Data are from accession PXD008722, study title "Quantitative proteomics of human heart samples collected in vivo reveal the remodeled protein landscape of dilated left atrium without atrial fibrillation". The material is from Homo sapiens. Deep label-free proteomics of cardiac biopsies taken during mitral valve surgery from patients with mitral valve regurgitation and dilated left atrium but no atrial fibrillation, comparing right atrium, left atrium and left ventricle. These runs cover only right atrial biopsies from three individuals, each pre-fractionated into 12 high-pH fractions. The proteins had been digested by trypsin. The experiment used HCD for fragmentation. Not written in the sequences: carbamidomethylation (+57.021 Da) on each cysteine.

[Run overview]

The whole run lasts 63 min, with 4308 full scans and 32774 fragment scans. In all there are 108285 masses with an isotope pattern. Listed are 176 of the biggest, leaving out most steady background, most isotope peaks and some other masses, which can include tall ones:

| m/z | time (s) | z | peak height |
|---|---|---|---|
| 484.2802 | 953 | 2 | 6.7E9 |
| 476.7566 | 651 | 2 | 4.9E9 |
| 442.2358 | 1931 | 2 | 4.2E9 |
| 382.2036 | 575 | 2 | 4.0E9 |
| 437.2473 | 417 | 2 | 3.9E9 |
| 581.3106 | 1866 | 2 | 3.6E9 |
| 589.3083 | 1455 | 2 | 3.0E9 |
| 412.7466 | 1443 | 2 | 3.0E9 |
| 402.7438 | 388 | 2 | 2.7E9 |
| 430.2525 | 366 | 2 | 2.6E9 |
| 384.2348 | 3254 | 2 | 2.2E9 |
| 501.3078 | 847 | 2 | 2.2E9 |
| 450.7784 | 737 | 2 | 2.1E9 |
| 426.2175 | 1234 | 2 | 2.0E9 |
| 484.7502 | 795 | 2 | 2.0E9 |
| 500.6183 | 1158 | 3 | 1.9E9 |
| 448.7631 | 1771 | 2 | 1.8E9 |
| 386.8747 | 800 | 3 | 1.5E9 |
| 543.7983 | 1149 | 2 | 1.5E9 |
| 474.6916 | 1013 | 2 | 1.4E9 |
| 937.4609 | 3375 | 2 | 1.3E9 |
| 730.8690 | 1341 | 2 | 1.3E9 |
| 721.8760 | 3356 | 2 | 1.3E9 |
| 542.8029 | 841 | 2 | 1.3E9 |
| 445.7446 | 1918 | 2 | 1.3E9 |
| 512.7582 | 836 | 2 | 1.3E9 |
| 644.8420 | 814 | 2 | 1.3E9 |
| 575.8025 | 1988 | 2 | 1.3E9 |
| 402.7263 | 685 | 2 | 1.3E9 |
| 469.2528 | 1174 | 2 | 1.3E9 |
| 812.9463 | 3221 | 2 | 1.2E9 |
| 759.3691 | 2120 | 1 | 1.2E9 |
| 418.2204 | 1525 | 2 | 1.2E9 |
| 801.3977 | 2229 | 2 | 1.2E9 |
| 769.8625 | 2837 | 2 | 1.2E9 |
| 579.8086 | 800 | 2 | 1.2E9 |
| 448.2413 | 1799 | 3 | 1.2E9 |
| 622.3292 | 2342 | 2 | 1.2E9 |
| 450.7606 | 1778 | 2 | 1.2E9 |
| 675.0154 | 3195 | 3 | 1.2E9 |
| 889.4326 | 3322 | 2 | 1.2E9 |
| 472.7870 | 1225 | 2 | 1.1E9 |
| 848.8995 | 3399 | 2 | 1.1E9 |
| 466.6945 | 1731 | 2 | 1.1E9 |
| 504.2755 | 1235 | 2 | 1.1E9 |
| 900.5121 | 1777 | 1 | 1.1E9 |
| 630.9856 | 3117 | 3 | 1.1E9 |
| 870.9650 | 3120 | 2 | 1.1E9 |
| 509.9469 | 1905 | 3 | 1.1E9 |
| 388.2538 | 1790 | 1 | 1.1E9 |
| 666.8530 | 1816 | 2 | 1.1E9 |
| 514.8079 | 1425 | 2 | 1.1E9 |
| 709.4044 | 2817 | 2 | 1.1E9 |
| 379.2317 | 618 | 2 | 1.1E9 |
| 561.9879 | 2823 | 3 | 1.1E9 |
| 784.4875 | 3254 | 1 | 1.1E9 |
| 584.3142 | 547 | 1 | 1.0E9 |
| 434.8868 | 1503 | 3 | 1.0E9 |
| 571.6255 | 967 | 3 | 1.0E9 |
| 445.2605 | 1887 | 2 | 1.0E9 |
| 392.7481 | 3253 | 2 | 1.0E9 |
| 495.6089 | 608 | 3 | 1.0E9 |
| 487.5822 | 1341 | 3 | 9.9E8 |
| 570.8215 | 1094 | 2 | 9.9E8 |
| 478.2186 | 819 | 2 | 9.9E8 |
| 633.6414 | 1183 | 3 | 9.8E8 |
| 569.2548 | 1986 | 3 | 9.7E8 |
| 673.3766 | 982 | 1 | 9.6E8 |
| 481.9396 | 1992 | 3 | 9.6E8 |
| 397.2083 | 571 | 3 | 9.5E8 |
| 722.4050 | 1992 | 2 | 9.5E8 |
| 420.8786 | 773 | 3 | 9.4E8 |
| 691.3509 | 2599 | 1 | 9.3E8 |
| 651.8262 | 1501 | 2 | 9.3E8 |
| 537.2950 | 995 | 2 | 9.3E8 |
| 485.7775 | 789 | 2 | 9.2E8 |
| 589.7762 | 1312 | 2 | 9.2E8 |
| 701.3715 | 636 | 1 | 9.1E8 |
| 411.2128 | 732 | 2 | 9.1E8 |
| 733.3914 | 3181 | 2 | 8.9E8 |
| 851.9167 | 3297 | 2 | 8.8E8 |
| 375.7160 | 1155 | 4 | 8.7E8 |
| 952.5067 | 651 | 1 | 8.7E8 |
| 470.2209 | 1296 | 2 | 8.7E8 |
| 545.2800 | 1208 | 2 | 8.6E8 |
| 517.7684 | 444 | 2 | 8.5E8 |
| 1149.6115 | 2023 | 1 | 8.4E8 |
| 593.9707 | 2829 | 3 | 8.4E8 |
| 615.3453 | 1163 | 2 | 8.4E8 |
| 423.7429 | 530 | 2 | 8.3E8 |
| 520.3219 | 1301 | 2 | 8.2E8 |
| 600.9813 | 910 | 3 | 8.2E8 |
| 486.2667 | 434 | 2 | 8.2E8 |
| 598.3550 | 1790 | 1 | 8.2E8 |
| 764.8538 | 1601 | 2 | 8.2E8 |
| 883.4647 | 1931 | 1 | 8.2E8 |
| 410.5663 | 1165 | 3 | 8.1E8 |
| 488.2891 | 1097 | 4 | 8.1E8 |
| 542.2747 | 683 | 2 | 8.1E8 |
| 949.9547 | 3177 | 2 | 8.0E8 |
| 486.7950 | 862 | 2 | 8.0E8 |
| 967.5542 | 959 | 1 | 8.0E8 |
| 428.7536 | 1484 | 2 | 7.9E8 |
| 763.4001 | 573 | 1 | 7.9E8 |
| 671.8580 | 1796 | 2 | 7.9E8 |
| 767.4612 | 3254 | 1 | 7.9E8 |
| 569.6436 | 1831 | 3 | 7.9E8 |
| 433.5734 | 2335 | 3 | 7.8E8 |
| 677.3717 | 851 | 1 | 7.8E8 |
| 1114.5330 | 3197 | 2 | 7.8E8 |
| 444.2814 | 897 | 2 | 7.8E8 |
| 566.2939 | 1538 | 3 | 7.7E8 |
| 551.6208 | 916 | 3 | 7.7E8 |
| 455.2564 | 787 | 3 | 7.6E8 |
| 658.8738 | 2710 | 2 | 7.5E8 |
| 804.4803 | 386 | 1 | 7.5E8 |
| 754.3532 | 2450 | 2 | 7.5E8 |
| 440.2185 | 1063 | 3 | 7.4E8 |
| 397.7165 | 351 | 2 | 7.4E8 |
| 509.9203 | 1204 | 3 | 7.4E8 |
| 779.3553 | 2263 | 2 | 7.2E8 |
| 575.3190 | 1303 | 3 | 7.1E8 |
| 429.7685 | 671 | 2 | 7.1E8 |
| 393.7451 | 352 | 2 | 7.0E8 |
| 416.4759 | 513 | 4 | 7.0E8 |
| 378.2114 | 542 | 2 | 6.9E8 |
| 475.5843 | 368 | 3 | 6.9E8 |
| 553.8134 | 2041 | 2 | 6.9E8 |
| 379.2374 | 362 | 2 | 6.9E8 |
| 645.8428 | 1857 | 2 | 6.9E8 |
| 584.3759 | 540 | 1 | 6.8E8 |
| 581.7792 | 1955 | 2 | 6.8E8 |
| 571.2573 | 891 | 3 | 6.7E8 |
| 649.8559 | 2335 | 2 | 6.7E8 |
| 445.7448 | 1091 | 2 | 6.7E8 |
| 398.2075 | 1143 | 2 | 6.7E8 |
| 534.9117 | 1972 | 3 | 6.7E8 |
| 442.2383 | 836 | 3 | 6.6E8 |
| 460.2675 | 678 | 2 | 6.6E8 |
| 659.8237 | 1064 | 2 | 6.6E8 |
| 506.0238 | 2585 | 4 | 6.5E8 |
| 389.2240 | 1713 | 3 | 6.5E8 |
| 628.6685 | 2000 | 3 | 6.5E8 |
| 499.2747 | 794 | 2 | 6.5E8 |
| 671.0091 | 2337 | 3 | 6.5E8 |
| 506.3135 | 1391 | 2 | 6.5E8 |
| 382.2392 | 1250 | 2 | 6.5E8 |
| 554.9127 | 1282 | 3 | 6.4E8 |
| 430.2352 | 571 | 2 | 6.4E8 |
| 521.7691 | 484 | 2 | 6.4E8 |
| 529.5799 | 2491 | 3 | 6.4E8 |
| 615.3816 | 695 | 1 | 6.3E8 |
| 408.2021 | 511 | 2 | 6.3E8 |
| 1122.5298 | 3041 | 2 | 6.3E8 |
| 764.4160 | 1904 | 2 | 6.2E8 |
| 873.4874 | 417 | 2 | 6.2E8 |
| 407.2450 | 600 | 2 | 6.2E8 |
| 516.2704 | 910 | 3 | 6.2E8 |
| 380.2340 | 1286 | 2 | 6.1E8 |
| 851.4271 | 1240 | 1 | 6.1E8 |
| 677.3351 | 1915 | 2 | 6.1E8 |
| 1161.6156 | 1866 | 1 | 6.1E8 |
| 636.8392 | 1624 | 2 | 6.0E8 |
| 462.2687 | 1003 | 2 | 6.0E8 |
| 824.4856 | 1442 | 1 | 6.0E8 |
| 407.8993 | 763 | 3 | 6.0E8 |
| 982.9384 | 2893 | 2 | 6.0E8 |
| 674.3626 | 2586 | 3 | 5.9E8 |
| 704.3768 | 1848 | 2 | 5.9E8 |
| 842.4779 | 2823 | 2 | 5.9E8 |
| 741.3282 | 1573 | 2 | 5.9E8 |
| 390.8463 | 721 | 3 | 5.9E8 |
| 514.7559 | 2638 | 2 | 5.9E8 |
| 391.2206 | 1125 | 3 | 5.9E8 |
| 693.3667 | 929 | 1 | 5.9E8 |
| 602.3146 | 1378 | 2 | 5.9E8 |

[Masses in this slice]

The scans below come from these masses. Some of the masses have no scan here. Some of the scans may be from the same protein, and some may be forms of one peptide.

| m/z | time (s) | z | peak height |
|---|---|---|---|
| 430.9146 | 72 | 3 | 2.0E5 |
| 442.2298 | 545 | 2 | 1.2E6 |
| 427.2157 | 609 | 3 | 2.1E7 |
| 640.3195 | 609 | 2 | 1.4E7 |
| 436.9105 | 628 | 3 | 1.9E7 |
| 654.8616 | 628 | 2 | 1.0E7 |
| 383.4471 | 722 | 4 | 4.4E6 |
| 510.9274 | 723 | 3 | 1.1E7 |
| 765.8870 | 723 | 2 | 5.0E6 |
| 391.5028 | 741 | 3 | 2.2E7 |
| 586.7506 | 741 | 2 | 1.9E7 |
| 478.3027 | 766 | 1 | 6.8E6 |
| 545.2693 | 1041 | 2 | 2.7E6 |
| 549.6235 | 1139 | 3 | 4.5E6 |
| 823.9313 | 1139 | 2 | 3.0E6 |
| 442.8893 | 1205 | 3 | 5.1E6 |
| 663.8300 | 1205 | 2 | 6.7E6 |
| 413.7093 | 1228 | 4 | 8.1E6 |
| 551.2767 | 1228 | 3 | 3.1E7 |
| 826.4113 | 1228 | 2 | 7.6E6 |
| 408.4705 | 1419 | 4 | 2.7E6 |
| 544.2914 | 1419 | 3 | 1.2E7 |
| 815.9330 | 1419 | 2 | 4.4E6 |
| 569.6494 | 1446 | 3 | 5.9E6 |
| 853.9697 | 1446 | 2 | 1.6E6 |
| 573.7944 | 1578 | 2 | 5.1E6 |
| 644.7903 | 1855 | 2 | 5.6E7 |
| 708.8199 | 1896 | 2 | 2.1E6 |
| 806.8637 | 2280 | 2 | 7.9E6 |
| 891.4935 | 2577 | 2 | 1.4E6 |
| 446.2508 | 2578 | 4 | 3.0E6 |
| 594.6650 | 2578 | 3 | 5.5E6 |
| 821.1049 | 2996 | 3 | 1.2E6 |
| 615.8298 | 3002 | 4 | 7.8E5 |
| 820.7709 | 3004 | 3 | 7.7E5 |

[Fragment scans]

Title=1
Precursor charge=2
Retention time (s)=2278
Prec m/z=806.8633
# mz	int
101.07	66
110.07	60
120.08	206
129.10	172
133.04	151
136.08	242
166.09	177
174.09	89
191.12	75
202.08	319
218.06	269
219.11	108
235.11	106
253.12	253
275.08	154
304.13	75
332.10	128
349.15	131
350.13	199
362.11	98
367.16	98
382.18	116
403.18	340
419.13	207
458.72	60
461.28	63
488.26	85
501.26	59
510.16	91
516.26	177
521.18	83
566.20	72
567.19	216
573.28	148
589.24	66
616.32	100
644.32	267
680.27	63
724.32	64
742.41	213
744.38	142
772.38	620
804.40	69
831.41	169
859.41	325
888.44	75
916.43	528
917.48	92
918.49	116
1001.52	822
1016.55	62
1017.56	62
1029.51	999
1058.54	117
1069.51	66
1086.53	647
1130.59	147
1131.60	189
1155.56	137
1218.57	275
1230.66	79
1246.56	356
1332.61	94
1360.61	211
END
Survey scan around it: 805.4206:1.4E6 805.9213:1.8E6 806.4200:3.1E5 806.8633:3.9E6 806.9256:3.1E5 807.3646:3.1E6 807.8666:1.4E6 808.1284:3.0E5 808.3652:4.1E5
Interpretation: MDRIGAQSGLGCNSF - 99%
Peak assignments: imm Q 101.07 | imm F 120.08 | imm C(cam) 133.04 | y1 166.09 | internal-NS-CO 174.09 | internal-NS 202.08 | internal-GC 218.06 | y2-H2O 235.11 | y2 253.12 | internal-CN 275.08 | internal-GCN 332.10 | y3-H2O 349.15 | y3-NH3 350.13 | internal-CNS 362.11 | y3 367.16 | b3 403.18 | internal-GCNS 419.13 | b9 2+ 458.72 | a4 488.26 | y4-NH3 510.16 | b4 516.26 | y5-H2O 566.20 | y5-NH3 567.19 | b5 573.28 | a6 616.32 | b6 644.32 | y6-NH3 680.27 | b14 2+ 724.32 | a7 744.38 | b7 772.38 | a8 831.41 | b8 859.41 | a9 888.44 | b9 916.43 | a10 1001.52 | b10 1029.51 | a11 1058.54 | b11-NH3 1069.51 | b11 1086.53 | a12 1218.57 | b12 1246.56 | a13 1332.61 | b13 1360.61

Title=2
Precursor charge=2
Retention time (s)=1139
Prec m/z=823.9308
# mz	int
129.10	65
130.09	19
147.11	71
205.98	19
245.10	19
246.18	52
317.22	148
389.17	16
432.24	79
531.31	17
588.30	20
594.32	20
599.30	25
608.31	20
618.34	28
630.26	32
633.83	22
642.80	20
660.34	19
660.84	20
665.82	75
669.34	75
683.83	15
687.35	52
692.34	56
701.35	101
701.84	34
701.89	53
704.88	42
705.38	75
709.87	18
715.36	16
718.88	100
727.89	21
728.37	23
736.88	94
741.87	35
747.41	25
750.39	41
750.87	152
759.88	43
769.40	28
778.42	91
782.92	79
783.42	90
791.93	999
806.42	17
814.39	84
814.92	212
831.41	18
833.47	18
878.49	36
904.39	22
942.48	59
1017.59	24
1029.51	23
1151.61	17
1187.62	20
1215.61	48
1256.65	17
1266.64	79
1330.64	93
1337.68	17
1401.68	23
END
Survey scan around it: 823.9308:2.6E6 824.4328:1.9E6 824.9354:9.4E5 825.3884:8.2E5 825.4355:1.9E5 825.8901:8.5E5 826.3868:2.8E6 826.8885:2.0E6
Interpretation: M[+15.9949]PGGRDALKSSVDAVK - 99%
Peak assignments: y1-H2O 129.10 | y1-NH3 130.09 | y1 147.11 | b2 245.10 | y2 246.18 | y3 317.22 | internal-SSVD 389.17 | y4 432.24 | y5 531.31 | b12-H2O 2+ 599.30 | b12 2+ 608.31 | y6 618.34 | b6 630.26 | b13 2+ 665.82 | b14-H2O 2+ 692.34 | b14 2+ 701.35 | y14 2+ 701.89 | y7 705.38 | b15-H2O 2+ 741.87 | b15 2+ 750.87 | precursor-CH4SO 2+ 791.93 | b8 814.39 | precursor-H2O 2+ 814.92 | y8 833.47 | b9-CH4SO 878.49 | b9 942.48 | y10 1017.59 | b10 1029.51 | b12-CH4SO 1151.61 | a12 1187.62 | b12 1215.61 | b13-CH4SO 1266.64 | b13 1330.64 | b14-CH4SO 1337.68 | b14 1401.68

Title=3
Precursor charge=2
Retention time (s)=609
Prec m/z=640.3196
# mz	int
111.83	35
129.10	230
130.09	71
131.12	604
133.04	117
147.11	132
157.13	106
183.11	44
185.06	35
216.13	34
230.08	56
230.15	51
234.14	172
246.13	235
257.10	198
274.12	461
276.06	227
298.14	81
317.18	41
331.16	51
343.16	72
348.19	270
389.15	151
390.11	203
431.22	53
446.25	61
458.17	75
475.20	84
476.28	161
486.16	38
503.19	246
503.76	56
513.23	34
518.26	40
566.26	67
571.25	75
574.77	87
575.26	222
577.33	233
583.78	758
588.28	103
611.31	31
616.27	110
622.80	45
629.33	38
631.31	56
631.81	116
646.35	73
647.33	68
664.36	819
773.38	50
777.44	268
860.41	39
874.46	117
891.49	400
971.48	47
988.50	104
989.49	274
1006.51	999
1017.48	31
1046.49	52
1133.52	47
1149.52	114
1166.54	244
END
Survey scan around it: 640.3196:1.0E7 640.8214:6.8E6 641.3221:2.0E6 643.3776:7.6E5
Interpretation: LCDNLSTKNSK - 99%
Peak assignments: y1-H2O 129.10 | y1-NH3 130.09 | imm C(cam) 133.04 | y1 147.11 | y2-H2O 216.13 | internal-DN 230.08 | internal-TK 230.15 | y2 234.14 | a2 246.13 | b2 274.12 | internal-CD 276.06 | internal-STK 317.18 | y3-NH3 331.16 | internal-DNL 343.16 | y3 348.19 | b3 389.15 | internal-CDN 390.11 | internal-STKN 431.22 | y8 2+ 446.25 | a4 475.20 | y4 476.28 | b4-NH3 486.16 | b4 503.19 | y9 2+ 503.76 | y10-H2O 2+ 574.77 | y10-NH3 2+ 575.26 | y5 577.33 | y10 2+ 583.78 | a5 588.28 | b5 616.27 | precursor-H2O 2+ 631.31 | precursor-NH3 2+ 631.81 | y6-H2O 646.35 | y6-NH3 647.33 | y6 664.36 | y7 777.44 | y8-NH3 874.46 | y8 891.49 | y9-H2O 988.50 | y9-NH3 989.49 | y9 1006.51 | b9 1046.49 | b10 1133.52 | y10-NH3 1149.52 | y10 1166.54

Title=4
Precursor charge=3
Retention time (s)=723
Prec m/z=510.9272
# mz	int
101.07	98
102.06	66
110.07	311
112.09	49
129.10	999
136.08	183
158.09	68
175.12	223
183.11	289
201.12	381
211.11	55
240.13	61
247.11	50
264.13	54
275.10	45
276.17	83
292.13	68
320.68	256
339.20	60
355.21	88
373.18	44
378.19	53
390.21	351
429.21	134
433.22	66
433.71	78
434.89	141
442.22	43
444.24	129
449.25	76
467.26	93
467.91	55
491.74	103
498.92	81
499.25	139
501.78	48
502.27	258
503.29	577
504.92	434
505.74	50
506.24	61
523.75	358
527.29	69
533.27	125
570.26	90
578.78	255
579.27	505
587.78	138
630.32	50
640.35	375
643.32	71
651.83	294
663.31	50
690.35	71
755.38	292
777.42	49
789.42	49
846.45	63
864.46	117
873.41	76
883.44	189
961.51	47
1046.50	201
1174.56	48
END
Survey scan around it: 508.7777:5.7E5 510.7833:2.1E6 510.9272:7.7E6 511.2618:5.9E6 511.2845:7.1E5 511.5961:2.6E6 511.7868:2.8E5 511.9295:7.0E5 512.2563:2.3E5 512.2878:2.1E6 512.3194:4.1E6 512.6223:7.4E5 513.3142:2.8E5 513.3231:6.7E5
Interpretation: EVKQYQDHLNTR - 99%
Peak assignments: imm Q 101.07 | a1 102.06 | imm H 110.07 | imm R-NH3 112.09 | imm Y 136.08 | y1-NH3 158.09 | y1 175.12 | a2 201.12 | b2-H2O 211.11 | internal-QY-CO 264.13 | y2 276.17 | internal-QY 292.13 | y5 2+ 320.68 | b3-H2O 339.20 | y3-NH3 373.18 | y6 2+ 378.19 | y3 390.21 | y7-H2O 2+ 433.22 | y7-NH3 2+ 433.71 | y10 3+ 434.89 | y7 2+ 442.22 | b4-H2O 467.26 | y11 3+ 467.91 | y4 503.29 | precursor-H2O 3+ 504.92 | b8-H2O 2+ 505.74 | b8-H2O 2+ 13C 506.24 | y8 2+ 523.75 | y9-H2O 2+ 578.78 | y9-NH3 2+ 579.27 | y9 2+ 587.78 | b5-H2O 630.32 | y5 640.35 | y10-NH3 2+ 643.32 | y10 2+ 651.83 | y6 755.38 | b7-H2O 873.41 | y7 883.44 | y8 1046.50 | y9 1174.56

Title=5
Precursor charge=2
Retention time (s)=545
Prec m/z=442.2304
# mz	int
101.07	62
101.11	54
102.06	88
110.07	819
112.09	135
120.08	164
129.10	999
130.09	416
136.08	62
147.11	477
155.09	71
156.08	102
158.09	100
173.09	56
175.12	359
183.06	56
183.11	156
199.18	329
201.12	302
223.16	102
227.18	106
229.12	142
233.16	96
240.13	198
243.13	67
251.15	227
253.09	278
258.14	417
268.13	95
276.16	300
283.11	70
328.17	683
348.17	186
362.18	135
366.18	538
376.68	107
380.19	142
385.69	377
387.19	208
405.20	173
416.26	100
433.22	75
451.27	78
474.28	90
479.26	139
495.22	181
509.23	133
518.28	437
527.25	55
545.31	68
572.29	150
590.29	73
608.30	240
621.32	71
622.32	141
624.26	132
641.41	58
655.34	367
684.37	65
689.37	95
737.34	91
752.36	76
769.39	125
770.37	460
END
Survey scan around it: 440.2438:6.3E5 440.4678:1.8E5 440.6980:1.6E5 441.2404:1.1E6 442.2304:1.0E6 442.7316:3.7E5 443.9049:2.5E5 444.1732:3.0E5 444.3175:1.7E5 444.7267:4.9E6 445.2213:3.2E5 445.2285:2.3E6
Interpretation: LDHLEEK - 99%
Peak assignments: imm K 101.11 | imm E 102.06 | imm H 110.07 | y1-H2O 129.10 | y1-NH3 130.09 | y1 147.11 | a2 201.12 | internal-HL-CO 223.16 | b2 229.12 | b4 2+ 240.13 | internal-LE 243.13 | internal-HL 251.15 | internal-DH 253.09 | y2-H2O 258.14 | y2 276.16 | y5 2+ 328.17 | b3-H2O 348.17 | internal-HLE-H2O 362.18 | b3 366.18 | y6-H2O 2+ 376.68 | internal-HLE 380.19 | y6 2+ 385.69 | y3-H2O 387.19 | y3 405.20 | precursor-H2O 2+ 433.22 | a4 451.27 | b4 479.26 | internal-DHLE 495.22 | internal-HLEE 509.23 | y4 518.28 | b5-H2O 590.29 | b5 608.30 | y5 655.34 | b6 737.34 | y6-H2O 752.36 | y6 770.37

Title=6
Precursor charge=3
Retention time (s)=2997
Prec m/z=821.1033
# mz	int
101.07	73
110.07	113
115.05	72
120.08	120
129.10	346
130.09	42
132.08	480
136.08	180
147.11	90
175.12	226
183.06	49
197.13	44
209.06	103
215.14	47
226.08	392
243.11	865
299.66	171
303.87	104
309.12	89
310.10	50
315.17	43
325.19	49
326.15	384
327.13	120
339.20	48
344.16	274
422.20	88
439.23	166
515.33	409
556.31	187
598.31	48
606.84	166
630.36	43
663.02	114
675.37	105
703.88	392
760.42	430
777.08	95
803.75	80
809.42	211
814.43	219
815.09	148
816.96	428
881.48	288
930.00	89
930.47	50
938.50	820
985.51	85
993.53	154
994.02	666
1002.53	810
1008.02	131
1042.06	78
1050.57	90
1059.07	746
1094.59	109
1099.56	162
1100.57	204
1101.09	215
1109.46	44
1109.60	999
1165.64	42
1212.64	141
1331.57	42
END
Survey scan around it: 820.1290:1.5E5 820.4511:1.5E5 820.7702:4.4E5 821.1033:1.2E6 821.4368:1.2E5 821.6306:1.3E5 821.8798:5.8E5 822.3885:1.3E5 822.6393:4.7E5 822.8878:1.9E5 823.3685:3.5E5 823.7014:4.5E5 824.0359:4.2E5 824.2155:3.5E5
Interpretation: NQTLQNEILGHTPRVEDVLQR as its M+1 isotope - 99%
Peak assignments: imm Q 101.07 | imm H 110.07 | y1 175.12 | internal-TL-H2O 197.13 | internal-TL 215.14 | b2-NH3 226.08 | b2 243.11 | b3-H2O 326.15 | b3-NH3 327.13 | b3 344.16 | b4-H2O 439.23 | y4 515.33 | y9 2+ 556.31 | y10 2+ 606.84 | y5 630.36 | y11 2+ 675.37 | y12 2+ 703.88 | y13 2+ 760.42 | precursor-NH3 3+ 815.09 | y14 2+ 816.96 | y15 2+ 881.48 | y16-NH3 2+ 930.00 | y16 2+ 938.50 | y17-H2O 2+ 993.53 | y17-NH3 2+ 994.02 | y17 2+ 1002.53 | y18-NH3 2+ 1050.57 | y18 2+ 1059.07 | y9-NH3 1094.59 | y19-NH3 2+ 1101.09 | y19 2+ 1109.60

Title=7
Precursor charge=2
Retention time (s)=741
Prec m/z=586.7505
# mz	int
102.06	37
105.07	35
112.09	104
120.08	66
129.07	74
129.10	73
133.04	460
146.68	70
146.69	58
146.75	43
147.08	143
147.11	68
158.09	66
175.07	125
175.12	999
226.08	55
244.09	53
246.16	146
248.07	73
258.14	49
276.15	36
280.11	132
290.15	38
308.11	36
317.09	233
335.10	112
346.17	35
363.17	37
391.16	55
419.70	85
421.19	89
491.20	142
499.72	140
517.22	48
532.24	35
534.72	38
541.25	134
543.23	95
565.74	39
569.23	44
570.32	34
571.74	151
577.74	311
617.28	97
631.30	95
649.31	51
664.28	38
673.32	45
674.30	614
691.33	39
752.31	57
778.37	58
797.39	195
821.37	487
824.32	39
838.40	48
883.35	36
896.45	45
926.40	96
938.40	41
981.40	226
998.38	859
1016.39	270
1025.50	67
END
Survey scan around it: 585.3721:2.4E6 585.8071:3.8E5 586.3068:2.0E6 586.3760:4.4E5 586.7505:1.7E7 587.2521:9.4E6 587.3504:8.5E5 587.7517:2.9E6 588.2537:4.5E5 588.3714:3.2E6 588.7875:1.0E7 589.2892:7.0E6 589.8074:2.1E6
Interpretation: SSCFGGRMDR - 99%
Peak assignments: imm R-NH3 112.09 | imm F 120.08 | imm C(cam) 133.04 | a2 147.08 | y1-NH3 158.09 | b2 175.07 | y1 175.12 | internal-SC 248.07 | internal-CF-CO 280.11 | y2 290.15 | internal-CF 308.11 | b3-H2O 317.09 | b3 335.10 | y6 2+ 346.17 | y7 2+ 419.70 | y3 421.19 | y8-NH3 2+ 491.20 | y8 2+ 499.72 | y9-NH3 2+ 534.72 | y9 2+ 543.23 | precursor-H2O 2+ 577.74 | y5-NH3 617.28 | y6-H2O 673.32 | y6-NH3 674.30 | y6 691.33 | b7 752.31 | y7-NH3 821.37 | y7 838.40 | b8 883.35 | y8-NH3 981.40 | b9 998.38

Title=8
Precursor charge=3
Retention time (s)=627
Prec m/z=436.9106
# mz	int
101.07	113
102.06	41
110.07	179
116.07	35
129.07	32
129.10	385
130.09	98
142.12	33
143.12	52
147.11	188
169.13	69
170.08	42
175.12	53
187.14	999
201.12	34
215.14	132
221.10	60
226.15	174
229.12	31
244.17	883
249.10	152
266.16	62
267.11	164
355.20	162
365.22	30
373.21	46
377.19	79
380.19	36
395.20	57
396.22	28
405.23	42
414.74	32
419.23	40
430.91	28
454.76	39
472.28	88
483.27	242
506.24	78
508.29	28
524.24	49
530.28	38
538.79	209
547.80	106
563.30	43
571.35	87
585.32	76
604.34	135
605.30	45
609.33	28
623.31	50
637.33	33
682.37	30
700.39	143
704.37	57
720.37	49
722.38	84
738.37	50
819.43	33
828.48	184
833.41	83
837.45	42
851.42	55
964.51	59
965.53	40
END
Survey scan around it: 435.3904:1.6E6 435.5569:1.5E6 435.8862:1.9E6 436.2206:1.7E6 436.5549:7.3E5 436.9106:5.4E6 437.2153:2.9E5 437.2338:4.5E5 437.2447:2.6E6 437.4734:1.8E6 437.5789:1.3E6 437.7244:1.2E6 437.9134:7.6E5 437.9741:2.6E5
Interpretation: TLEHKEVVEPK - 99%
Peak assignments: imm E 102.06 | imm H 110.07 | y1-H2O 129.10 | y1-NH3 130.09 | y1 147.11 | a2 187.14 | internal-EV-CO 201.12 | b2 215.14 | y2-H2O 226.15 | internal-EV 229.12 | y2 244.17 | internal-EH-H2O 249.10 | internal-HK 266.16 | internal-EH 267.11 | y3-H2O 355.20 | y3 373.21 | internal-EHK-H2O 377.19 | internal-LEH 380.19 | internal-EHK 395.20 | y7 2+ 414.74 | b7 2+ 419.23 | precursor-H2O 3+ 430.91 | y4 472.28 | y8 2+ 483.27 | internal-LEHK 508.29 | internal-EHKE 524.24 | y9-H2O 2+ 538.79 | y9 2+ 547.80 | y5 571.35 | y10 2+ 604.34 | b5 609.33 | y6-H2O 682.37 | y6 700.39 | b6-H2O 720.37 | b6 738.37 | b7-H2O 819.43 | y7 828.48 | b7 837.45 | y8 965.53

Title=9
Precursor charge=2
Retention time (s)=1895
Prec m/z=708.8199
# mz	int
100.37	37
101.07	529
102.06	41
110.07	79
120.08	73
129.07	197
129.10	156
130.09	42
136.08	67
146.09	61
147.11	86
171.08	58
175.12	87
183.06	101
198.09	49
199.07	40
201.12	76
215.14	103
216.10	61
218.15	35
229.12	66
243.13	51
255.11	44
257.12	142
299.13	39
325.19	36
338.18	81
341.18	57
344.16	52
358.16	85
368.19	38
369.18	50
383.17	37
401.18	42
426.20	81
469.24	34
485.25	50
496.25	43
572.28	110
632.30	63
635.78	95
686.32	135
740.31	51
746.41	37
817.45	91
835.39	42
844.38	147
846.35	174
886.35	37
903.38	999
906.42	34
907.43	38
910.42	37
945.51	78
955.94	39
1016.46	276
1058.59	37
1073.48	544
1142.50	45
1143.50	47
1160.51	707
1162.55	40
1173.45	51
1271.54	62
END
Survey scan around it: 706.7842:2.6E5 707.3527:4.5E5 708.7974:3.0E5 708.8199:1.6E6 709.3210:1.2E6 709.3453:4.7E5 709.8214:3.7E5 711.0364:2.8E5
Interpretation: GAQSGLGCNSFRY - 99%
Peak assignments: a2 101.07 | imm F 120.08 | b2 129.07 | imm Y 136.08 | internal-QS-H2O 198.09 | internal-QS 216.10 | b3 257.12 | y2 338.18 | b4 344.16 | b5-H2O 383.17 | b5 401.18 | y3 485.25 | b6-H2O 496.25 | y4 572.28 | y11-H2O 2+ 635.78 | y5 686.32 | y6 846.35 | y7-NH3 886.35 | y7 903.38 | y8 1016.46 | y9 1073.48 | y10-H2O 1142.50 | y10-NH3 1143.50 | y10 1160.51 | y11-NH3 1271.54

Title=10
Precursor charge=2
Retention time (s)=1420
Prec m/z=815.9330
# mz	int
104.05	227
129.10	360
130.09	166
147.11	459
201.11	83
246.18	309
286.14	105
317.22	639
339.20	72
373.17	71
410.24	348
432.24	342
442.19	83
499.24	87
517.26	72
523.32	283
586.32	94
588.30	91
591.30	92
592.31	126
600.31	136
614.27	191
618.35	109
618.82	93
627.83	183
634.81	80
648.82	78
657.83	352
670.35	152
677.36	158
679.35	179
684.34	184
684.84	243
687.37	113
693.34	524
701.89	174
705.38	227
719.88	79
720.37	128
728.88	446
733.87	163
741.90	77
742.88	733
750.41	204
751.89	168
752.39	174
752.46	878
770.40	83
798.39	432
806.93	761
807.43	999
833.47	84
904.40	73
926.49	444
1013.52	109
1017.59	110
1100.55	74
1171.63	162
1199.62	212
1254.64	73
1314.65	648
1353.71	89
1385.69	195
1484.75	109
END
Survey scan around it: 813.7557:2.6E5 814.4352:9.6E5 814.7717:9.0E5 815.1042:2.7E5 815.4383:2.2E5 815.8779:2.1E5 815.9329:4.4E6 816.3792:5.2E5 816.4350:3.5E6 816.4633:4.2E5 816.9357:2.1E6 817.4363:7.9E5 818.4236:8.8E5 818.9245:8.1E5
Relative to scan 2, this peptide measures about 16.00 Da lighter. The peaks in common include that scan's y2, y3, y4, y6, y7, y8, y10 and y14 2+. Moved by the same mass: scan 2's b6 to 614.27, b8 to 798.39, b9 to 926.49, b10 to 1013.52, b12 to 1199.62.
Interpretation: MPGGRDALKSSVDAVK - 99%
Peak assignments: imm M 104.05 | y1-H2O 129.10 | y1-NH3 130.09 | y1 147.11 | a2 201.11 | y2 246.18 | internal-VDA 286.14 | y3 317.22 | internal-SVDA 373.17 | y4 432.24 | b5 499.24 | b12-H2O 2+ 591.30 | b12 2+ 600.31 | b6 614.27 | y6 618.35 | b13-H2O 2+ 648.82 | b13 2+ 657.83 | b14-H2O 2+ 684.34 | b14-H2O 2+ 13C 684.84 | y7-H2O 687.37 | b14 2+ 693.34 | y14 2+ 701.89 | y7 705.38 | b15-H2O 2+ 733.87 | y15-NH3 2+ 741.90 | b15 2+ 742.88 | y15 2+ 750.41 | a8 770.40 | b8 798.39 | precursor-H2O 2+ 806.93 | precursor-NH3 2+ 807.43 | y8 833.47 | b9 926.49 | b10 1013.52 | y10 1017.59 | b11 1100.55 | a12 1171.63 | b12 1199.62 | b13 1314.65 | b14 1385.69 | b15 1484.75

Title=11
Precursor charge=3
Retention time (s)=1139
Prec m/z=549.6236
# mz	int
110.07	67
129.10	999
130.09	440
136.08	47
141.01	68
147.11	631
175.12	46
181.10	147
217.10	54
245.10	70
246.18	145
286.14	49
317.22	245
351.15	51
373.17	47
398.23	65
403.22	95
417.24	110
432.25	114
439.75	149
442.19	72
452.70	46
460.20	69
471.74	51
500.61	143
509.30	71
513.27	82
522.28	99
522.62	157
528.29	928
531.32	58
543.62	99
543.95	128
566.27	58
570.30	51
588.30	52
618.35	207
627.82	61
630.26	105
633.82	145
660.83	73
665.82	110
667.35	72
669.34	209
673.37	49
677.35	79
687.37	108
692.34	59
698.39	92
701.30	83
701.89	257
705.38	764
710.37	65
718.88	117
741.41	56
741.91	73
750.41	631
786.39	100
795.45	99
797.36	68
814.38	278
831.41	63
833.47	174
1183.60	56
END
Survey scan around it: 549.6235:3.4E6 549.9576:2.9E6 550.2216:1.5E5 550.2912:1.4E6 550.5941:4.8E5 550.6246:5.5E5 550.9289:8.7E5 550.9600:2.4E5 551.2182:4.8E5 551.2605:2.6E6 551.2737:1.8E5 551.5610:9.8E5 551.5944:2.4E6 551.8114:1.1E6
The same neutral mass as scan 2, in a different charge state and at about the same time. Recurring here: scan 2's y2, y3, y4, y5, y6, y7, y8 and y14 2+.
Interpretation: M[+15.9949]PGGRDALKSSVDAVK - 99%
Peak assignments: y1-H2O 129.10 | y1-NH3 130.09 | y1 147.11 | b2-CH4SO 181.10 | a2 217.10 | b2 245.10 | y2 246.18 | internal-VDA 286.14 | y3 317.22 | b7 2+ 351.15 | internal-SVDA 373.17 | y8 2+ 417.24 | y4 432.25 | b9 2+ 471.74 | y15 3+ 500.61 | y10 2+ 509.30 | precursor-CH4SO 3+ 528.29 | y5 531.32 | precursor-H2O 3+ 543.62 | precursor-NH3 3+ 543.95 | b6-CH4SO 566.27 | y6 618.35 | b6 630.26 | b13 2+ 665.82 | y13 2+ 673.37 | y7-H2O 687.37 | b14-H2O 2+ 692.34 | b7 701.30 | y14 2+ 701.89 | y7 705.38 | y15-H2O 2+ 741.41 | y15-NH3 2+ 741.91 | y15 2+ 750.41 | a8 786.39 | b8-NH3 797.36 | b8 814.38 | y8 833.47

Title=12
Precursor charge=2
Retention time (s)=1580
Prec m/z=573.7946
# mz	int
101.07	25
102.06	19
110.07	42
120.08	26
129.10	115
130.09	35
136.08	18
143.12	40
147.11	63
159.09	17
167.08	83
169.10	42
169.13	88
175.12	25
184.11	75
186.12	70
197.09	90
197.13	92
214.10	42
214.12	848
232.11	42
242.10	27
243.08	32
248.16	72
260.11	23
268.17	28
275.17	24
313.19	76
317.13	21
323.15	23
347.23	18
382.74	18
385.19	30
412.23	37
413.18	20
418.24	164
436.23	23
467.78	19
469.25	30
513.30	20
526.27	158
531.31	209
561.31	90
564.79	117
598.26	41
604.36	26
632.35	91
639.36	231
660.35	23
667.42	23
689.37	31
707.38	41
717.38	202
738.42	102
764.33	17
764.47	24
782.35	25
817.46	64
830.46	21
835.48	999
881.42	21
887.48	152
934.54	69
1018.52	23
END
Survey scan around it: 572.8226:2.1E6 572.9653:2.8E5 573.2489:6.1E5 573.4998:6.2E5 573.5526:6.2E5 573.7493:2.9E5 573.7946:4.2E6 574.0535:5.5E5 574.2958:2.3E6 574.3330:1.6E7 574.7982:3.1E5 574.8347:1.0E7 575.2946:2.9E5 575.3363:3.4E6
Interpretation: QMGLGEPSVTK - 99%
Peak assignments: a1 101.07 | imm E 102.06 | y1-H2O 129.10 | y1-NH3 130.09 | y1 147.11 | a2 232.11 | b2-H2O 242.10 | b2-NH3 243.08 | y2 248.16 | b2 260.11 | b3 317.13 | y3 347.23 | b4-NH3 413.18 | y5-H2O 513.30 | y5 531.31 | precursor-H2O 2+ 564.79 | b6-H2O 598.26 | y6 660.35 | y7 717.38 | b8-H2O 782.35 | y8 830.46 | b9-H2O 881.42 | y9 887.48 | y10 1018.52
Probably mixed in: VNVPVIGGHAGK (2+), giving b2 214.12 | y3 275.17 | b3 313.19 | y4 412.23 | y5 469.25 | y6 526.27 | y7 639.36 | y8 738.42 | y9 835.48 | y10 934.54

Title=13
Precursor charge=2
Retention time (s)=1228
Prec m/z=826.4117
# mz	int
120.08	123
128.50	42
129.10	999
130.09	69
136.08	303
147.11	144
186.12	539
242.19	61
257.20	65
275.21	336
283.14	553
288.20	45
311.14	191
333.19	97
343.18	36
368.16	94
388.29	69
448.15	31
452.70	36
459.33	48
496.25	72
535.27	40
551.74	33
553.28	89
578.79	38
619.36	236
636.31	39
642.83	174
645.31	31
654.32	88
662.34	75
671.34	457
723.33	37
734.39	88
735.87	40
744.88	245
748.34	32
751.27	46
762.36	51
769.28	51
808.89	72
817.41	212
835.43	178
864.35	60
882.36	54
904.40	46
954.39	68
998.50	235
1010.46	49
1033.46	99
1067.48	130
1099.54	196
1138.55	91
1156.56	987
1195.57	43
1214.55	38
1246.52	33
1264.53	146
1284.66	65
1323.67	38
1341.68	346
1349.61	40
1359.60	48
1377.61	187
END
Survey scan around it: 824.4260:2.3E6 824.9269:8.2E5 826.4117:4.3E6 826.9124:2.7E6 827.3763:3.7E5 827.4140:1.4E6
Interpretation: YFGKGTYTDCAIKK - 99%
Peak assignments: imm F 120.08 | y1-H2O 129.10 | y1-NH3 130.09 | imm Y 136.08 | y1 147.11 | internal-GK 186.12 | internal-IK 242.19 | y2-H2O 257.20 | y2 275.21 | a2 283.14 | b2 311.14 | internal-FGK 333.19 | b3 368.16 | y3 388.29 | internal-TDCA 448.15 | y4 459.33 | b4 496.25 | b5-H2O 535.27 | b5 553.28 | y10 2+ 578.79 | y5 619.36 | b6-H2O 636.31 | y11 2+ 642.83 | b6 654.32 | y12-H2O 2+ 662.34 | y12 2+ 671.34 | y6 734.39 | y13-H2O 2+ 735.87 | y13 2+ 744.88 | precursor-H2O 2+ 817.41 | y7 835.43 | y8 998.50 | b9 1033.46 | y9 1099.54 | y10-H2O 1138.55 | y10 1156.56 | b11-H2O 1246.52 | b11 1264.53 | y11 1284.66 | y12-H2O 1323.67 | y12 1341.68 | a12 1349.61 | b12-H2O 1359.60 | b12 1377.61

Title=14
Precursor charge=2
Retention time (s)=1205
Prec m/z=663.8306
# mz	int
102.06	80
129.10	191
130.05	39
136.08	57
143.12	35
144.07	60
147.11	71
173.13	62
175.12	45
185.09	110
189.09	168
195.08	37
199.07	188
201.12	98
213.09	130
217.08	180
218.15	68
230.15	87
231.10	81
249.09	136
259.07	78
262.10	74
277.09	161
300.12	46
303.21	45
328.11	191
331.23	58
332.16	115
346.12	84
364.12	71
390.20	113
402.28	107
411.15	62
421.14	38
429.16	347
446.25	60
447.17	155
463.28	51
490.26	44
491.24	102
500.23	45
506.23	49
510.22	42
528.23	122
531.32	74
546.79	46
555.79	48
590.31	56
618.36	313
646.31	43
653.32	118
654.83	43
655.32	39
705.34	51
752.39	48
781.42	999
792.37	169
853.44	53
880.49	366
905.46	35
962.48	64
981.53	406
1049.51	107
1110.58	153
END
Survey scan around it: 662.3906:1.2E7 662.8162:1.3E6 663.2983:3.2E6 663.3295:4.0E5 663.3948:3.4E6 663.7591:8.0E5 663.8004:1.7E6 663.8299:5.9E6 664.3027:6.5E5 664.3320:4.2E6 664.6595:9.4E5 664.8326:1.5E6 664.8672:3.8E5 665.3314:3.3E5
Interpretation: DTETVYSEVRK - 99%
Peak assignments: imm E 102.06 | y1-H2O 129.10 | imm Y 136.08 | y1 147.11 | internal-TV-CO 173.13 | a2 189.09 | b2-H2O 199.07 | internal-TV 201.12 | internal-TE-H2O 213.09 | b2 217.08 | internal-TE 231.10 | y2 303.21 | b3-H2O 328.11 | b3 346.12 | y3 402.28 | b4-H2O 429.16 | b4 447.17 | b5-H2O 528.23 | y4 531.32 | y9-H2O 2+ 546.79 | y9 2+ 555.79 | y5 618.36 | precursor-H2O 2+ 654.83 | precursor-NH3 2+ 655.32 | y6 781.42 | y7 880.49 | y8 981.53 | y9 1110.58
Probably mixed in: M[+15.9949]ESGLSDVTKDQ (2+), giving y2 262.10 | b2 277.09 | b3 364.12 | y3 390.20 | b4 421.14 | y5 590.31 | y6 705.34 | y7 792.37 | y8 905.46 | y9 962.48 | y10 1049.51

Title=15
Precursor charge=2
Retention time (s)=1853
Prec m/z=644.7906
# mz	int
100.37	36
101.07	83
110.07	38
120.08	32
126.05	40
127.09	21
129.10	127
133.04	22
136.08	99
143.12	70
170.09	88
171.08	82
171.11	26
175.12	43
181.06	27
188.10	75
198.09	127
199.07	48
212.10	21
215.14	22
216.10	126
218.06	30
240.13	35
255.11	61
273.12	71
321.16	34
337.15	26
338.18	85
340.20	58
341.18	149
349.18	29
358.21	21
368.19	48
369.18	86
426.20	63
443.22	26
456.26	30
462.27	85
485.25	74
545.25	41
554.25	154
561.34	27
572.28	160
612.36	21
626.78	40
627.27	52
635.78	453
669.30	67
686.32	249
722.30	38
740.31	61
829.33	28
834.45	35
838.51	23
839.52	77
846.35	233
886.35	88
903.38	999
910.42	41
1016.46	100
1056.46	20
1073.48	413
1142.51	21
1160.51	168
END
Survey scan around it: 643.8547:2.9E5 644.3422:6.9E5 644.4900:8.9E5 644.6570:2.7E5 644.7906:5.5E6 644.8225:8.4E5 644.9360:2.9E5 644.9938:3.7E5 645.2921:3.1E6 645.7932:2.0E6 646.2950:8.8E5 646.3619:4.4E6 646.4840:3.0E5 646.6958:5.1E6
Relative to scan 9, this peptide measures about 128.06 Da lighter. Shared peaks include scan 9's y3, y4, y5, y6, y7, y8, y9 and y10. Shifted by that mass: scan 9's b4 to 216.10 (b2 here), b5 to 273.12 (b3 here).
Interpretation: QSGLGCNSFRY - 99%
Peak assignments: a1 101.07 | imm F 120.08 | imm C(cam) 133.04 | imm Y 136.08 | internal-GL-CO 143.12 | internal-GL 171.11 | a2 188.10 | b2-H2O 198.09 | b2-NH3 199.07 | b2 216.10 | internal-GC 218.06 | b3-H2O 255.11 | b3 273.12 | y2-NH3 321.16 | y2 338.18 | b4-H2O 368.19 | b4-NH3 369.18 | b5-NH3 426.20 | b5 443.22 | y3 485.25 | b10-H2O 2+ 545.25 | b10 2+ 554.25 | y4 572.28 | precursor-H2O 2+ 635.78 | y5-NH3 669.30 | y5 686.32 | y6-NH3 829.33 | y6 846.35 | y7-NH3 886.35 | y7 903.38 | y8 1016.46 | y9-NH3 1056.46 | y9 1073.48 | y10-H2O 1142.51 | y10 1160.51

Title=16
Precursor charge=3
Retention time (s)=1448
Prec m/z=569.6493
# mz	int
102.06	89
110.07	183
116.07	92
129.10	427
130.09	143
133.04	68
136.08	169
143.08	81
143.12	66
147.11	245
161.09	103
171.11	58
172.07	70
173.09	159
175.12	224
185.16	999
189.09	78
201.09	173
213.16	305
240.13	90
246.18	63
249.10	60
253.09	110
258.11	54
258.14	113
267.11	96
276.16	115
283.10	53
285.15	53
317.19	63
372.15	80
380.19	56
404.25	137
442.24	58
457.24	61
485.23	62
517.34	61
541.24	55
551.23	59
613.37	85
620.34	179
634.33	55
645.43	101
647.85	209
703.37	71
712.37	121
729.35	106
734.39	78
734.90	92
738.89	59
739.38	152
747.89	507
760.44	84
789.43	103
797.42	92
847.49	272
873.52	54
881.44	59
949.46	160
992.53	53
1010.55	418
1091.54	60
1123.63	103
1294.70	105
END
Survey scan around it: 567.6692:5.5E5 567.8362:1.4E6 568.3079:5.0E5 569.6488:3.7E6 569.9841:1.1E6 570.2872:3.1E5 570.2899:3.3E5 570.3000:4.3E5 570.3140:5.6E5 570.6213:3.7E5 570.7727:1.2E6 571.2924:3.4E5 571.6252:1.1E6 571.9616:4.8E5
Interpretation: LVAEGNLYSDKIKEK - 99%
Peak assignments: imm E 102.06 | y1-H2O 129.10 | y1-NH3 130.09 | imm Y 136.08 | internal-VA-CO 143.12 | y1 147.11 | internal-VA 171.11 | internal-GN 172.07 | internal-AE-CO 173.09 | a2 185.16 | internal-AE 201.09 | b2 213.16 | internal-AEG 258.11 | y2-H2O 258.14 | y2 276.16 | internal-GNL 285.15 | internal-AEGN 372.15 | y3 404.25 | y4 517.34 | y5 645.43 | y11 2+ 647.85 | y12-H2O 2+ 703.37 | y12 2+ 712.37 | y13-H2O 2+ 738.89 | y13-NH3 2+ 739.38 | y13 2+ 747.89 | y14 2+ 797.42 | y7 847.49 | y8-H2O 992.53 | y8 1010.55 | y9 1123.63 | y11 1294.70

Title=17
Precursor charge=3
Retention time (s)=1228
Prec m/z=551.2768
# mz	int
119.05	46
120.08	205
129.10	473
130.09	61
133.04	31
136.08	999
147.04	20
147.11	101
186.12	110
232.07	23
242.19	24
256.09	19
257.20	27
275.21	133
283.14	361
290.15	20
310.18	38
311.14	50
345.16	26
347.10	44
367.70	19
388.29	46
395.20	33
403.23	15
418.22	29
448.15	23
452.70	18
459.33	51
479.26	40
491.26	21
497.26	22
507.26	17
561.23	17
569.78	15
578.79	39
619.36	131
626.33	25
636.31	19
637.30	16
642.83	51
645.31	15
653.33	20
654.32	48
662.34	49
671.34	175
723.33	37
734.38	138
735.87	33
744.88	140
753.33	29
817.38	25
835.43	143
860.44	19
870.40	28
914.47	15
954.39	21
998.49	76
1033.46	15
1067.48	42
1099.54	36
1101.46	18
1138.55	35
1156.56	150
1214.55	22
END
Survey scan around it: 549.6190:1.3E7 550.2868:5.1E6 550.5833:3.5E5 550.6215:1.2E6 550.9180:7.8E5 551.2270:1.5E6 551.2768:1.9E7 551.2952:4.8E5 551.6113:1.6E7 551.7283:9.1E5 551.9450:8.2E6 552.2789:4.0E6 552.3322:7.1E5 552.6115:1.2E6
Same neutral mass as scan 13, in a different charge state and at about the same time. The peaks in common include that scan's y7, y8, y9, y10, y10 2+, y11 2+, y12 2+ and y13 2+.
Interpretation: YFGKGTYTDCAIKK - 99%
Peak assignments: imm F 120.08 | y1-H2O 129.10 | y1-NH3 130.09 | imm C(cam) 133.04 | imm Y 136.08 | y1 147.11 | internal-GK 186.12 | internal-CA 232.07 | internal-IK 242.19 | y2-H2O 257.20 | y2 275.21 | a2 283.14 | y5 2+ 310.18 | b2 311.14 | internal-CAI 345.16 | internal-DCA 347.10 | y6 2+ 367.70 | y3 388.29 | y7 2+ 418.22 | internal-TDCA 448.15 | y4 459.33 | y10-H2O 2+ 569.78 | y10 2+ 578.79 | y5 619.36 | a6 626.33 | b6-H2O 636.31 | b6-NH3 637.30 | y11 2+ 642.83 | b6 654.32 | y12-H2O 2+ 662.34 | y12 2+ 671.34 | y6 734.38 | y13-H2O 2+ 735.87 | y13 2+ 744.88 | b7 817.38 | y7 835.43 | y8 998.49 | b9 1033.46 | y9 1099.54 | y10-H2O 1138.55 | y10 1156.56

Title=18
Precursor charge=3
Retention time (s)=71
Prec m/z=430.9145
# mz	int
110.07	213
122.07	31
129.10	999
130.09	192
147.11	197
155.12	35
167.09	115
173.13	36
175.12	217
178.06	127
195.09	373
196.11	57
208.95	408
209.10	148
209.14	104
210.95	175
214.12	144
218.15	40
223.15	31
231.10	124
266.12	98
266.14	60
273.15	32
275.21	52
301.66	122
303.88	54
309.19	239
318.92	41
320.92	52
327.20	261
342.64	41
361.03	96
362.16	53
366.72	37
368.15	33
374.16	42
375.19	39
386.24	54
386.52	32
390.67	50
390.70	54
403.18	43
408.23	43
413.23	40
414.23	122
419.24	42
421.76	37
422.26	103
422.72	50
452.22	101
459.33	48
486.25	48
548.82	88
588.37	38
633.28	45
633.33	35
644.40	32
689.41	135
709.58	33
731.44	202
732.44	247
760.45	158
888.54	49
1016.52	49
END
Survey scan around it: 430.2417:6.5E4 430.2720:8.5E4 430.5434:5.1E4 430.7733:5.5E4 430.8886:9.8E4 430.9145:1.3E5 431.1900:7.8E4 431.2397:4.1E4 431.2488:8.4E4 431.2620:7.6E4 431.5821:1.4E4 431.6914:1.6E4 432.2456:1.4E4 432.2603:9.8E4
Interpretation: GHAHKATEALKK - 99%
Peak assignments: imm H 110.07 | y1-H2O 129.10 | y1-NH3 130.09 | y1 147.11 | a2 167.09 | b2 195.09 | b3 266.12 | b5 2+ 266.14 | y2 275.21 | b6 2+ 301.66 | a4 375.19 | b4 403.18 | internal-AHKA 408.23 | b9 2+ 452.22 | y4 459.33 | y10 2+ 548.82 | y5 588.37 | y6 689.41 | y7 760.45 | y8 888.54 | b10 1016.52

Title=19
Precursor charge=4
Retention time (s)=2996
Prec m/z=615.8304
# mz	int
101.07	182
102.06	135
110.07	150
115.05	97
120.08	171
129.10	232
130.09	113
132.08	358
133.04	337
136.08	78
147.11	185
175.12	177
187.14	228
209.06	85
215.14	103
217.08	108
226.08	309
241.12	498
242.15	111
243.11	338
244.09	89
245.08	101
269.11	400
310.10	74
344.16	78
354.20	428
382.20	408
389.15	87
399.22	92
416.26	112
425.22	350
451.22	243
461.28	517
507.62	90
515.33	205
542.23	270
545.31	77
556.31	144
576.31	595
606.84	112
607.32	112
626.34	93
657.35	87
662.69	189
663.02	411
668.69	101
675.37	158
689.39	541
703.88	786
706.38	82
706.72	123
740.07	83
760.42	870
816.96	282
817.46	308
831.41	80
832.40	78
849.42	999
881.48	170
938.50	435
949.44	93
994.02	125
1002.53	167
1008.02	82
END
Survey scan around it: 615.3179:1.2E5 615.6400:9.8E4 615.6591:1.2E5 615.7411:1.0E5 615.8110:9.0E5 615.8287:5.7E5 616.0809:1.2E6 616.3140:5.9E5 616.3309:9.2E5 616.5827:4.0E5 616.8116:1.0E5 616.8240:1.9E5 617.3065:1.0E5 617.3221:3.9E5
Interpretation: NQTLQNEILGHTPRVEDVLQR - 99%
Peak assignments: imm Q 101.07 | imm E 102.06 | imm H 110.07 | y1 175.12 | b2-NH3 226.08 | b2 243.11 | b3 344.16 | y3 416.26 | y4 515.33 | y9 2+ 556.31 | y17 3+ 668.69 | y11 2+ 675.37 | y12 2+ 703.88 | y18 3+ 706.38 | y18 3+ 13C 706.72 | y19 3+ 740.07 | y13 2+ 760.42 | y14 2+ 816.96 | y14 2+ 13C 817.46 | y15 2+ 881.48 | y16 2+ 938.50 | y17-NH3 2+ 994.02 | y17 2+ 1002.53

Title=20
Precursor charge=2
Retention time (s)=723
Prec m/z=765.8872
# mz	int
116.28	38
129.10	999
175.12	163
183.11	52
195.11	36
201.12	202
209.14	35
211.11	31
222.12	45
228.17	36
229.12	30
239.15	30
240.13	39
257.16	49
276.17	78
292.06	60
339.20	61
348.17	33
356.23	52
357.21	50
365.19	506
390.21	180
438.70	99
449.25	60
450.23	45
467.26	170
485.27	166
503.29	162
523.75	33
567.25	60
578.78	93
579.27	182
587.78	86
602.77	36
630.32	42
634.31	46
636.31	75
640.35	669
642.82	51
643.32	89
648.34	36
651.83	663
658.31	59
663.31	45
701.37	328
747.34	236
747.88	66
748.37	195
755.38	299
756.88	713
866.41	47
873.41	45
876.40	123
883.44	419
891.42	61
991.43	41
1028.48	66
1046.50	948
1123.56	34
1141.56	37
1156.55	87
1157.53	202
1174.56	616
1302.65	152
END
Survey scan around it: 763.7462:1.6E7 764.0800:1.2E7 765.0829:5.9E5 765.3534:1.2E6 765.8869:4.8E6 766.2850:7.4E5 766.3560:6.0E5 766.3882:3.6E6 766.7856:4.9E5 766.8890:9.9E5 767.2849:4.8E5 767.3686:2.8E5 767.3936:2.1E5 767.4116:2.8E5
Same neutral mass as scan 4, in a different charge state and at about the same time. Recurring here: that scan's y5, y6, y7, y8, y8 2+, y9, y9 2+ and y10 2+.
Interpretation: EVKQYQDHLNTR - 99%
Peak assignments: y1 175.12 | a2 201.12 | b2-H2O 211.11 | internal-VK 228.17 | b2 229.12 | internal-KQ 257.16 | y2 276.17 | b3-H2O 339.20 | internal-VKQ 356.23 | b3 357.21 | internal-HLN 365.19 | y3 390.21 | b4-H2O 467.26 | b4 485.27 | y4 503.29 | y8 2+ 523.75 | y9-H2O 2+ 578.78 | y9-NH3 2+ 579.27 | y9 2+ 587.78 | b5-H2O 630.32 | y5 640.35 | y10-H2O 2+ 642.82 | y10-NH3 2+ 643.32 | b5 648.34 | y10 2+ 651.83 | y11 2+ 701.37 | y6 755.38 | precursor-H2O 2+ 756.88 | y7-NH3 866.41 | b7-H2O 873.41 | y7 883.44 | b7 891.42 | b8 1028.48 | y8 1046.50 | b9-H2O 1123.56 | b9 1141.56 | y9-H2O 1156.55 | y9-NH3 1157.53 | y9 1174.56 | y10 1302.65

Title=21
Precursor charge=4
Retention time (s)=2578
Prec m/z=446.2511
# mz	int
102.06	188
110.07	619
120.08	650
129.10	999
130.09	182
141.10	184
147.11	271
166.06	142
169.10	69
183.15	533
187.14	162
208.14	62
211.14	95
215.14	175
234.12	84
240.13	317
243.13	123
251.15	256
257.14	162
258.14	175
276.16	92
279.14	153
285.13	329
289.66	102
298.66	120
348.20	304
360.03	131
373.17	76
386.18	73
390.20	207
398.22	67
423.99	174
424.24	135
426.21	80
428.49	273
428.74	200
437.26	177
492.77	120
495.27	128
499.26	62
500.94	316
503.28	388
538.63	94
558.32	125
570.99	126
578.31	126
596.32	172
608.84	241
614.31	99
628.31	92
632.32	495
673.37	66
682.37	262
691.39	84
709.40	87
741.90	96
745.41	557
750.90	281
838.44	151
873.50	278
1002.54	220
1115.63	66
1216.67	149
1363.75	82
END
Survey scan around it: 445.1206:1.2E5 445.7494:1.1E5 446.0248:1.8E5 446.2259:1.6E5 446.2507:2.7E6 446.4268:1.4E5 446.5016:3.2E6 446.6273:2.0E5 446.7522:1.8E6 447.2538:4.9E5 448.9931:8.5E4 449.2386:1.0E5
Interpretation: APIHFTIEKLELNEK - 99%
Peak assignments: imm E 102.06 | imm H 110.07 | imm F 120.08 | y1-H2O 129.10 | y1-NH3 130.09 | a2 141.10 | y1 147.11 | b2 169.10 | internal-PI-CO 183.15 | internal-TI-CO 187.14 | internal-PI 211.14 | internal-TI 215.14 | internal-IE 243.13 | internal-IH 251.15 | internal-HF-CO 257.14 | y2-H2O 258.14 | y2 276.16 | internal-HF 285.13 | internal-PIH 348.20 | y3-NH3 373.17 | internal-HFT 386.18 | y3 390.20 | internal-IHF 398.22 | y14 4+ 428.49 | y7-NH3 2+ 428.74 | y7 2+ 437.26 | y8-H2O 2+ 492.77 | internal-PIHF 495.27 | internal-IHFT 499.26 | y12 3+ 500.94 | y4 503.28 | y13 3+ 538.63 | y9 2+ 558.32 | y14 3+ 570.99 | internal-PIHFT 596.32 | y10 2+ 608.84 | y5-H2O 614.31 | y5 632.32 | y11-H2O 2+ 673.37 | y11 2+ 682.37 | internal-PIHFTI 709.40 | y12-H2O 2+ 741.90 | y6 745.41 | y12 2+ 750.90 | y7 873.50 | y8 1002.54 | y9 1115.63 | y10 1216.67 | y11 1363.75

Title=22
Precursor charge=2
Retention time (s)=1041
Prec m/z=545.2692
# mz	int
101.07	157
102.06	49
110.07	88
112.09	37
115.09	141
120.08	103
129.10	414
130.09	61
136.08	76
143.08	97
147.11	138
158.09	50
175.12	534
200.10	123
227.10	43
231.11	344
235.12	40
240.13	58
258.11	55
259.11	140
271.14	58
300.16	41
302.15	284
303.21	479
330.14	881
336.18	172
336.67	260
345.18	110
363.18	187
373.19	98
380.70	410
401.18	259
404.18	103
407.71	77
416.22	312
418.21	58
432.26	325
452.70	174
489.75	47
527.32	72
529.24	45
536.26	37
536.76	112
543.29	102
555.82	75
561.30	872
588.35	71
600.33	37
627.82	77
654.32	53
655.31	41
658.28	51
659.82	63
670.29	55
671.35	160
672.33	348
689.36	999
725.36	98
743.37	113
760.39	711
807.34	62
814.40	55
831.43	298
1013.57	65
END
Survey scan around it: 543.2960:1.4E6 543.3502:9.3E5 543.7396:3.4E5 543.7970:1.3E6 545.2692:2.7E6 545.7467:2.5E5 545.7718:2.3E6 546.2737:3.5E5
Interpretation: [-17.0265]-QFAAQEEKR - 99%
Peak assignments: imm Q 101.07 | imm E 102.06 | imm R-NH3 112.09 | internal-AA-CO 115.09 | imm F 120.08 | internal-AA 143.08 | y1-NH3 158.09 | y1 175.12 | internal-AQ 200.10 | a2 231.11 | internal-QE 258.11 | b2 259.11 | internal-AAQ 271.14 | a3 302.15 | y2 303.21 | b3 330.14 | y5-H2O 2+ 336.18 | y5-NH3 2+ 336.67 | y5 2+ 345.18 | a4 373.19 | y6 2+ 380.70 | b4 401.18 | y7-NH3 2+ 407.71 | y7 2+ 416.22 | internal-FAAQ 418.21 | y3 432.26 | y8 2+ 489.75 | b5 529.24 | precursor-H2O 2+ 536.26 | precursor-NH3 2+ 536.76 | y4-H2O 543.29 | y4 561.30 | b6 658.28 | y5-H2O 671.35 | y5-NH3 672.33 | y5 689.36 | y6-NH3 743.37 | y6 760.39 | y7-NH3 814.40 | y7 831.43

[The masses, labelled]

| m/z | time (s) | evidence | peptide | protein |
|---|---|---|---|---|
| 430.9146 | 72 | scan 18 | GHAHKATEALKK | GDE1 |
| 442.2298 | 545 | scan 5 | LDHLEEK | NPPA (or a close relative) |
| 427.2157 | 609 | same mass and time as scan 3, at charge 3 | LCDNLSTKNSK | GC |
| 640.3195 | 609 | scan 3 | LCDNLSTKNSK | GC |
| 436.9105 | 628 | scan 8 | TLEHKEVVEPK | MAP1A |
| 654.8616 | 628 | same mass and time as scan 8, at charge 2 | TLEHKEVVEPK | MAP1A |
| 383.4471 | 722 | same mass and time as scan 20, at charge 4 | EVKQYQDHLNTR | SPTB |
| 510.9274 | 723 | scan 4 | EVKQYQDHLNTR | SPTB |
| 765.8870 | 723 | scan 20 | EVKQYQDHLNTR | SPTB |
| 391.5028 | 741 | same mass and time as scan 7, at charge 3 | SSCFGGRMDR | NPPA |
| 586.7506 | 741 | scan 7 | SSCFGGRMDR | NPPA |
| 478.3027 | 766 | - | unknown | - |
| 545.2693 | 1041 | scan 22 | [-17.0265]-QFAAQEEKR | SLK |
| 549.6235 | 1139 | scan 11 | M[+15.9949]PGGRDALKSSVDAVK | COL6A1 |
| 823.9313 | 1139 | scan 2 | M[+15.9949]PGGRDALKSSVDAVK | COL6A1 |
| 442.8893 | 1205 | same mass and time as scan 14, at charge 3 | DTETVYSEVRK | PECAM1 |
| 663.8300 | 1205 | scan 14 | DTETVYSEVRK | PECAM1 |
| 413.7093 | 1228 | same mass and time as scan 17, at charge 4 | YFGKGTYTDCAIKK | COL6A1 |
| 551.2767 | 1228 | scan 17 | YFGKGTYTDCAIKK | COL6A1 |
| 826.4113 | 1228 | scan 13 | YFGKGTYTDCAIKK | COL6A1 |
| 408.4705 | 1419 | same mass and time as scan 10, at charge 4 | MPGGRDALKSSVDAVK | COL6A1 |
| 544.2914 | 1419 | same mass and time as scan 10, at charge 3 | MPGGRDALKSSVDAVK | COL6A1 |
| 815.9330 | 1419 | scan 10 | MPGGRDALKSSVDAVK | COL6A1 |
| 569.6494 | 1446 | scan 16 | LVAEGNLYSDKIKEK | SPTB |
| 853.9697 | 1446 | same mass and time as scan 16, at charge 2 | LVAEGNLYSDKIKEK | SPTB |
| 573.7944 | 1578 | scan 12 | QMGLGEPSVTK | CORIN |
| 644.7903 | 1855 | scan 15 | QSGLGCNSFRY | NPPA |
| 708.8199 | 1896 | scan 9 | GAQSGLGCNSFRY | NPPA |
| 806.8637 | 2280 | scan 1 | MDRIGAQSGLGCNSF | NPPA |
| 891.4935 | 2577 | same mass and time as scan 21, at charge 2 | APIHFTIEKLELNEK | PECAM1 |
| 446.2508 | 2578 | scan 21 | APIHFTIEKLELNEK | PECAM1 |
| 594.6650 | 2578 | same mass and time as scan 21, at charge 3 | APIHFTIEKLELNEK | PECAM1 |
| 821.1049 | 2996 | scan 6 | NQTLQNEILGHTPRVEDVLQR as its M+1 isotope | SPTB |
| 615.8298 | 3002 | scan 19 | NQTLQNEILGHTPRVEDVLQR | SPTB |
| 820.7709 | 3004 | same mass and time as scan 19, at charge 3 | NQTLQNEILGHTPRVEDVLQR | SPTB |

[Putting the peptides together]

- Scans 1, 5, 7, 9 and 15: 5 peptides of Natriuretic peptides A (NPPA, P01160). These scans cover residues 44-50 and 128-151 of its 151 residues. 1 of the peptides could also come from a close relative.
- Scans 2, 10, 11, 13 and 17: 2 peptides of Collagen alpha-1(VI) chain (COL6A1, P12109). These scans cover residues 106-135 of its 1028 residues.
- Scans 4, 6, 16, 19 and 20: 3 peptides of Spectrin beta chain, erythrocytic (SPTB, P11277). These scans cover residues 924-935, 1234-1248 and 1520-1540 of its 2137 residues.
- Scans 14 and 21: 2 peptides of Platelet endothelial cell adhesion molecule (PECAM1, P16284). These scans cover residues 159-173 and 708-718 of its 738 residues.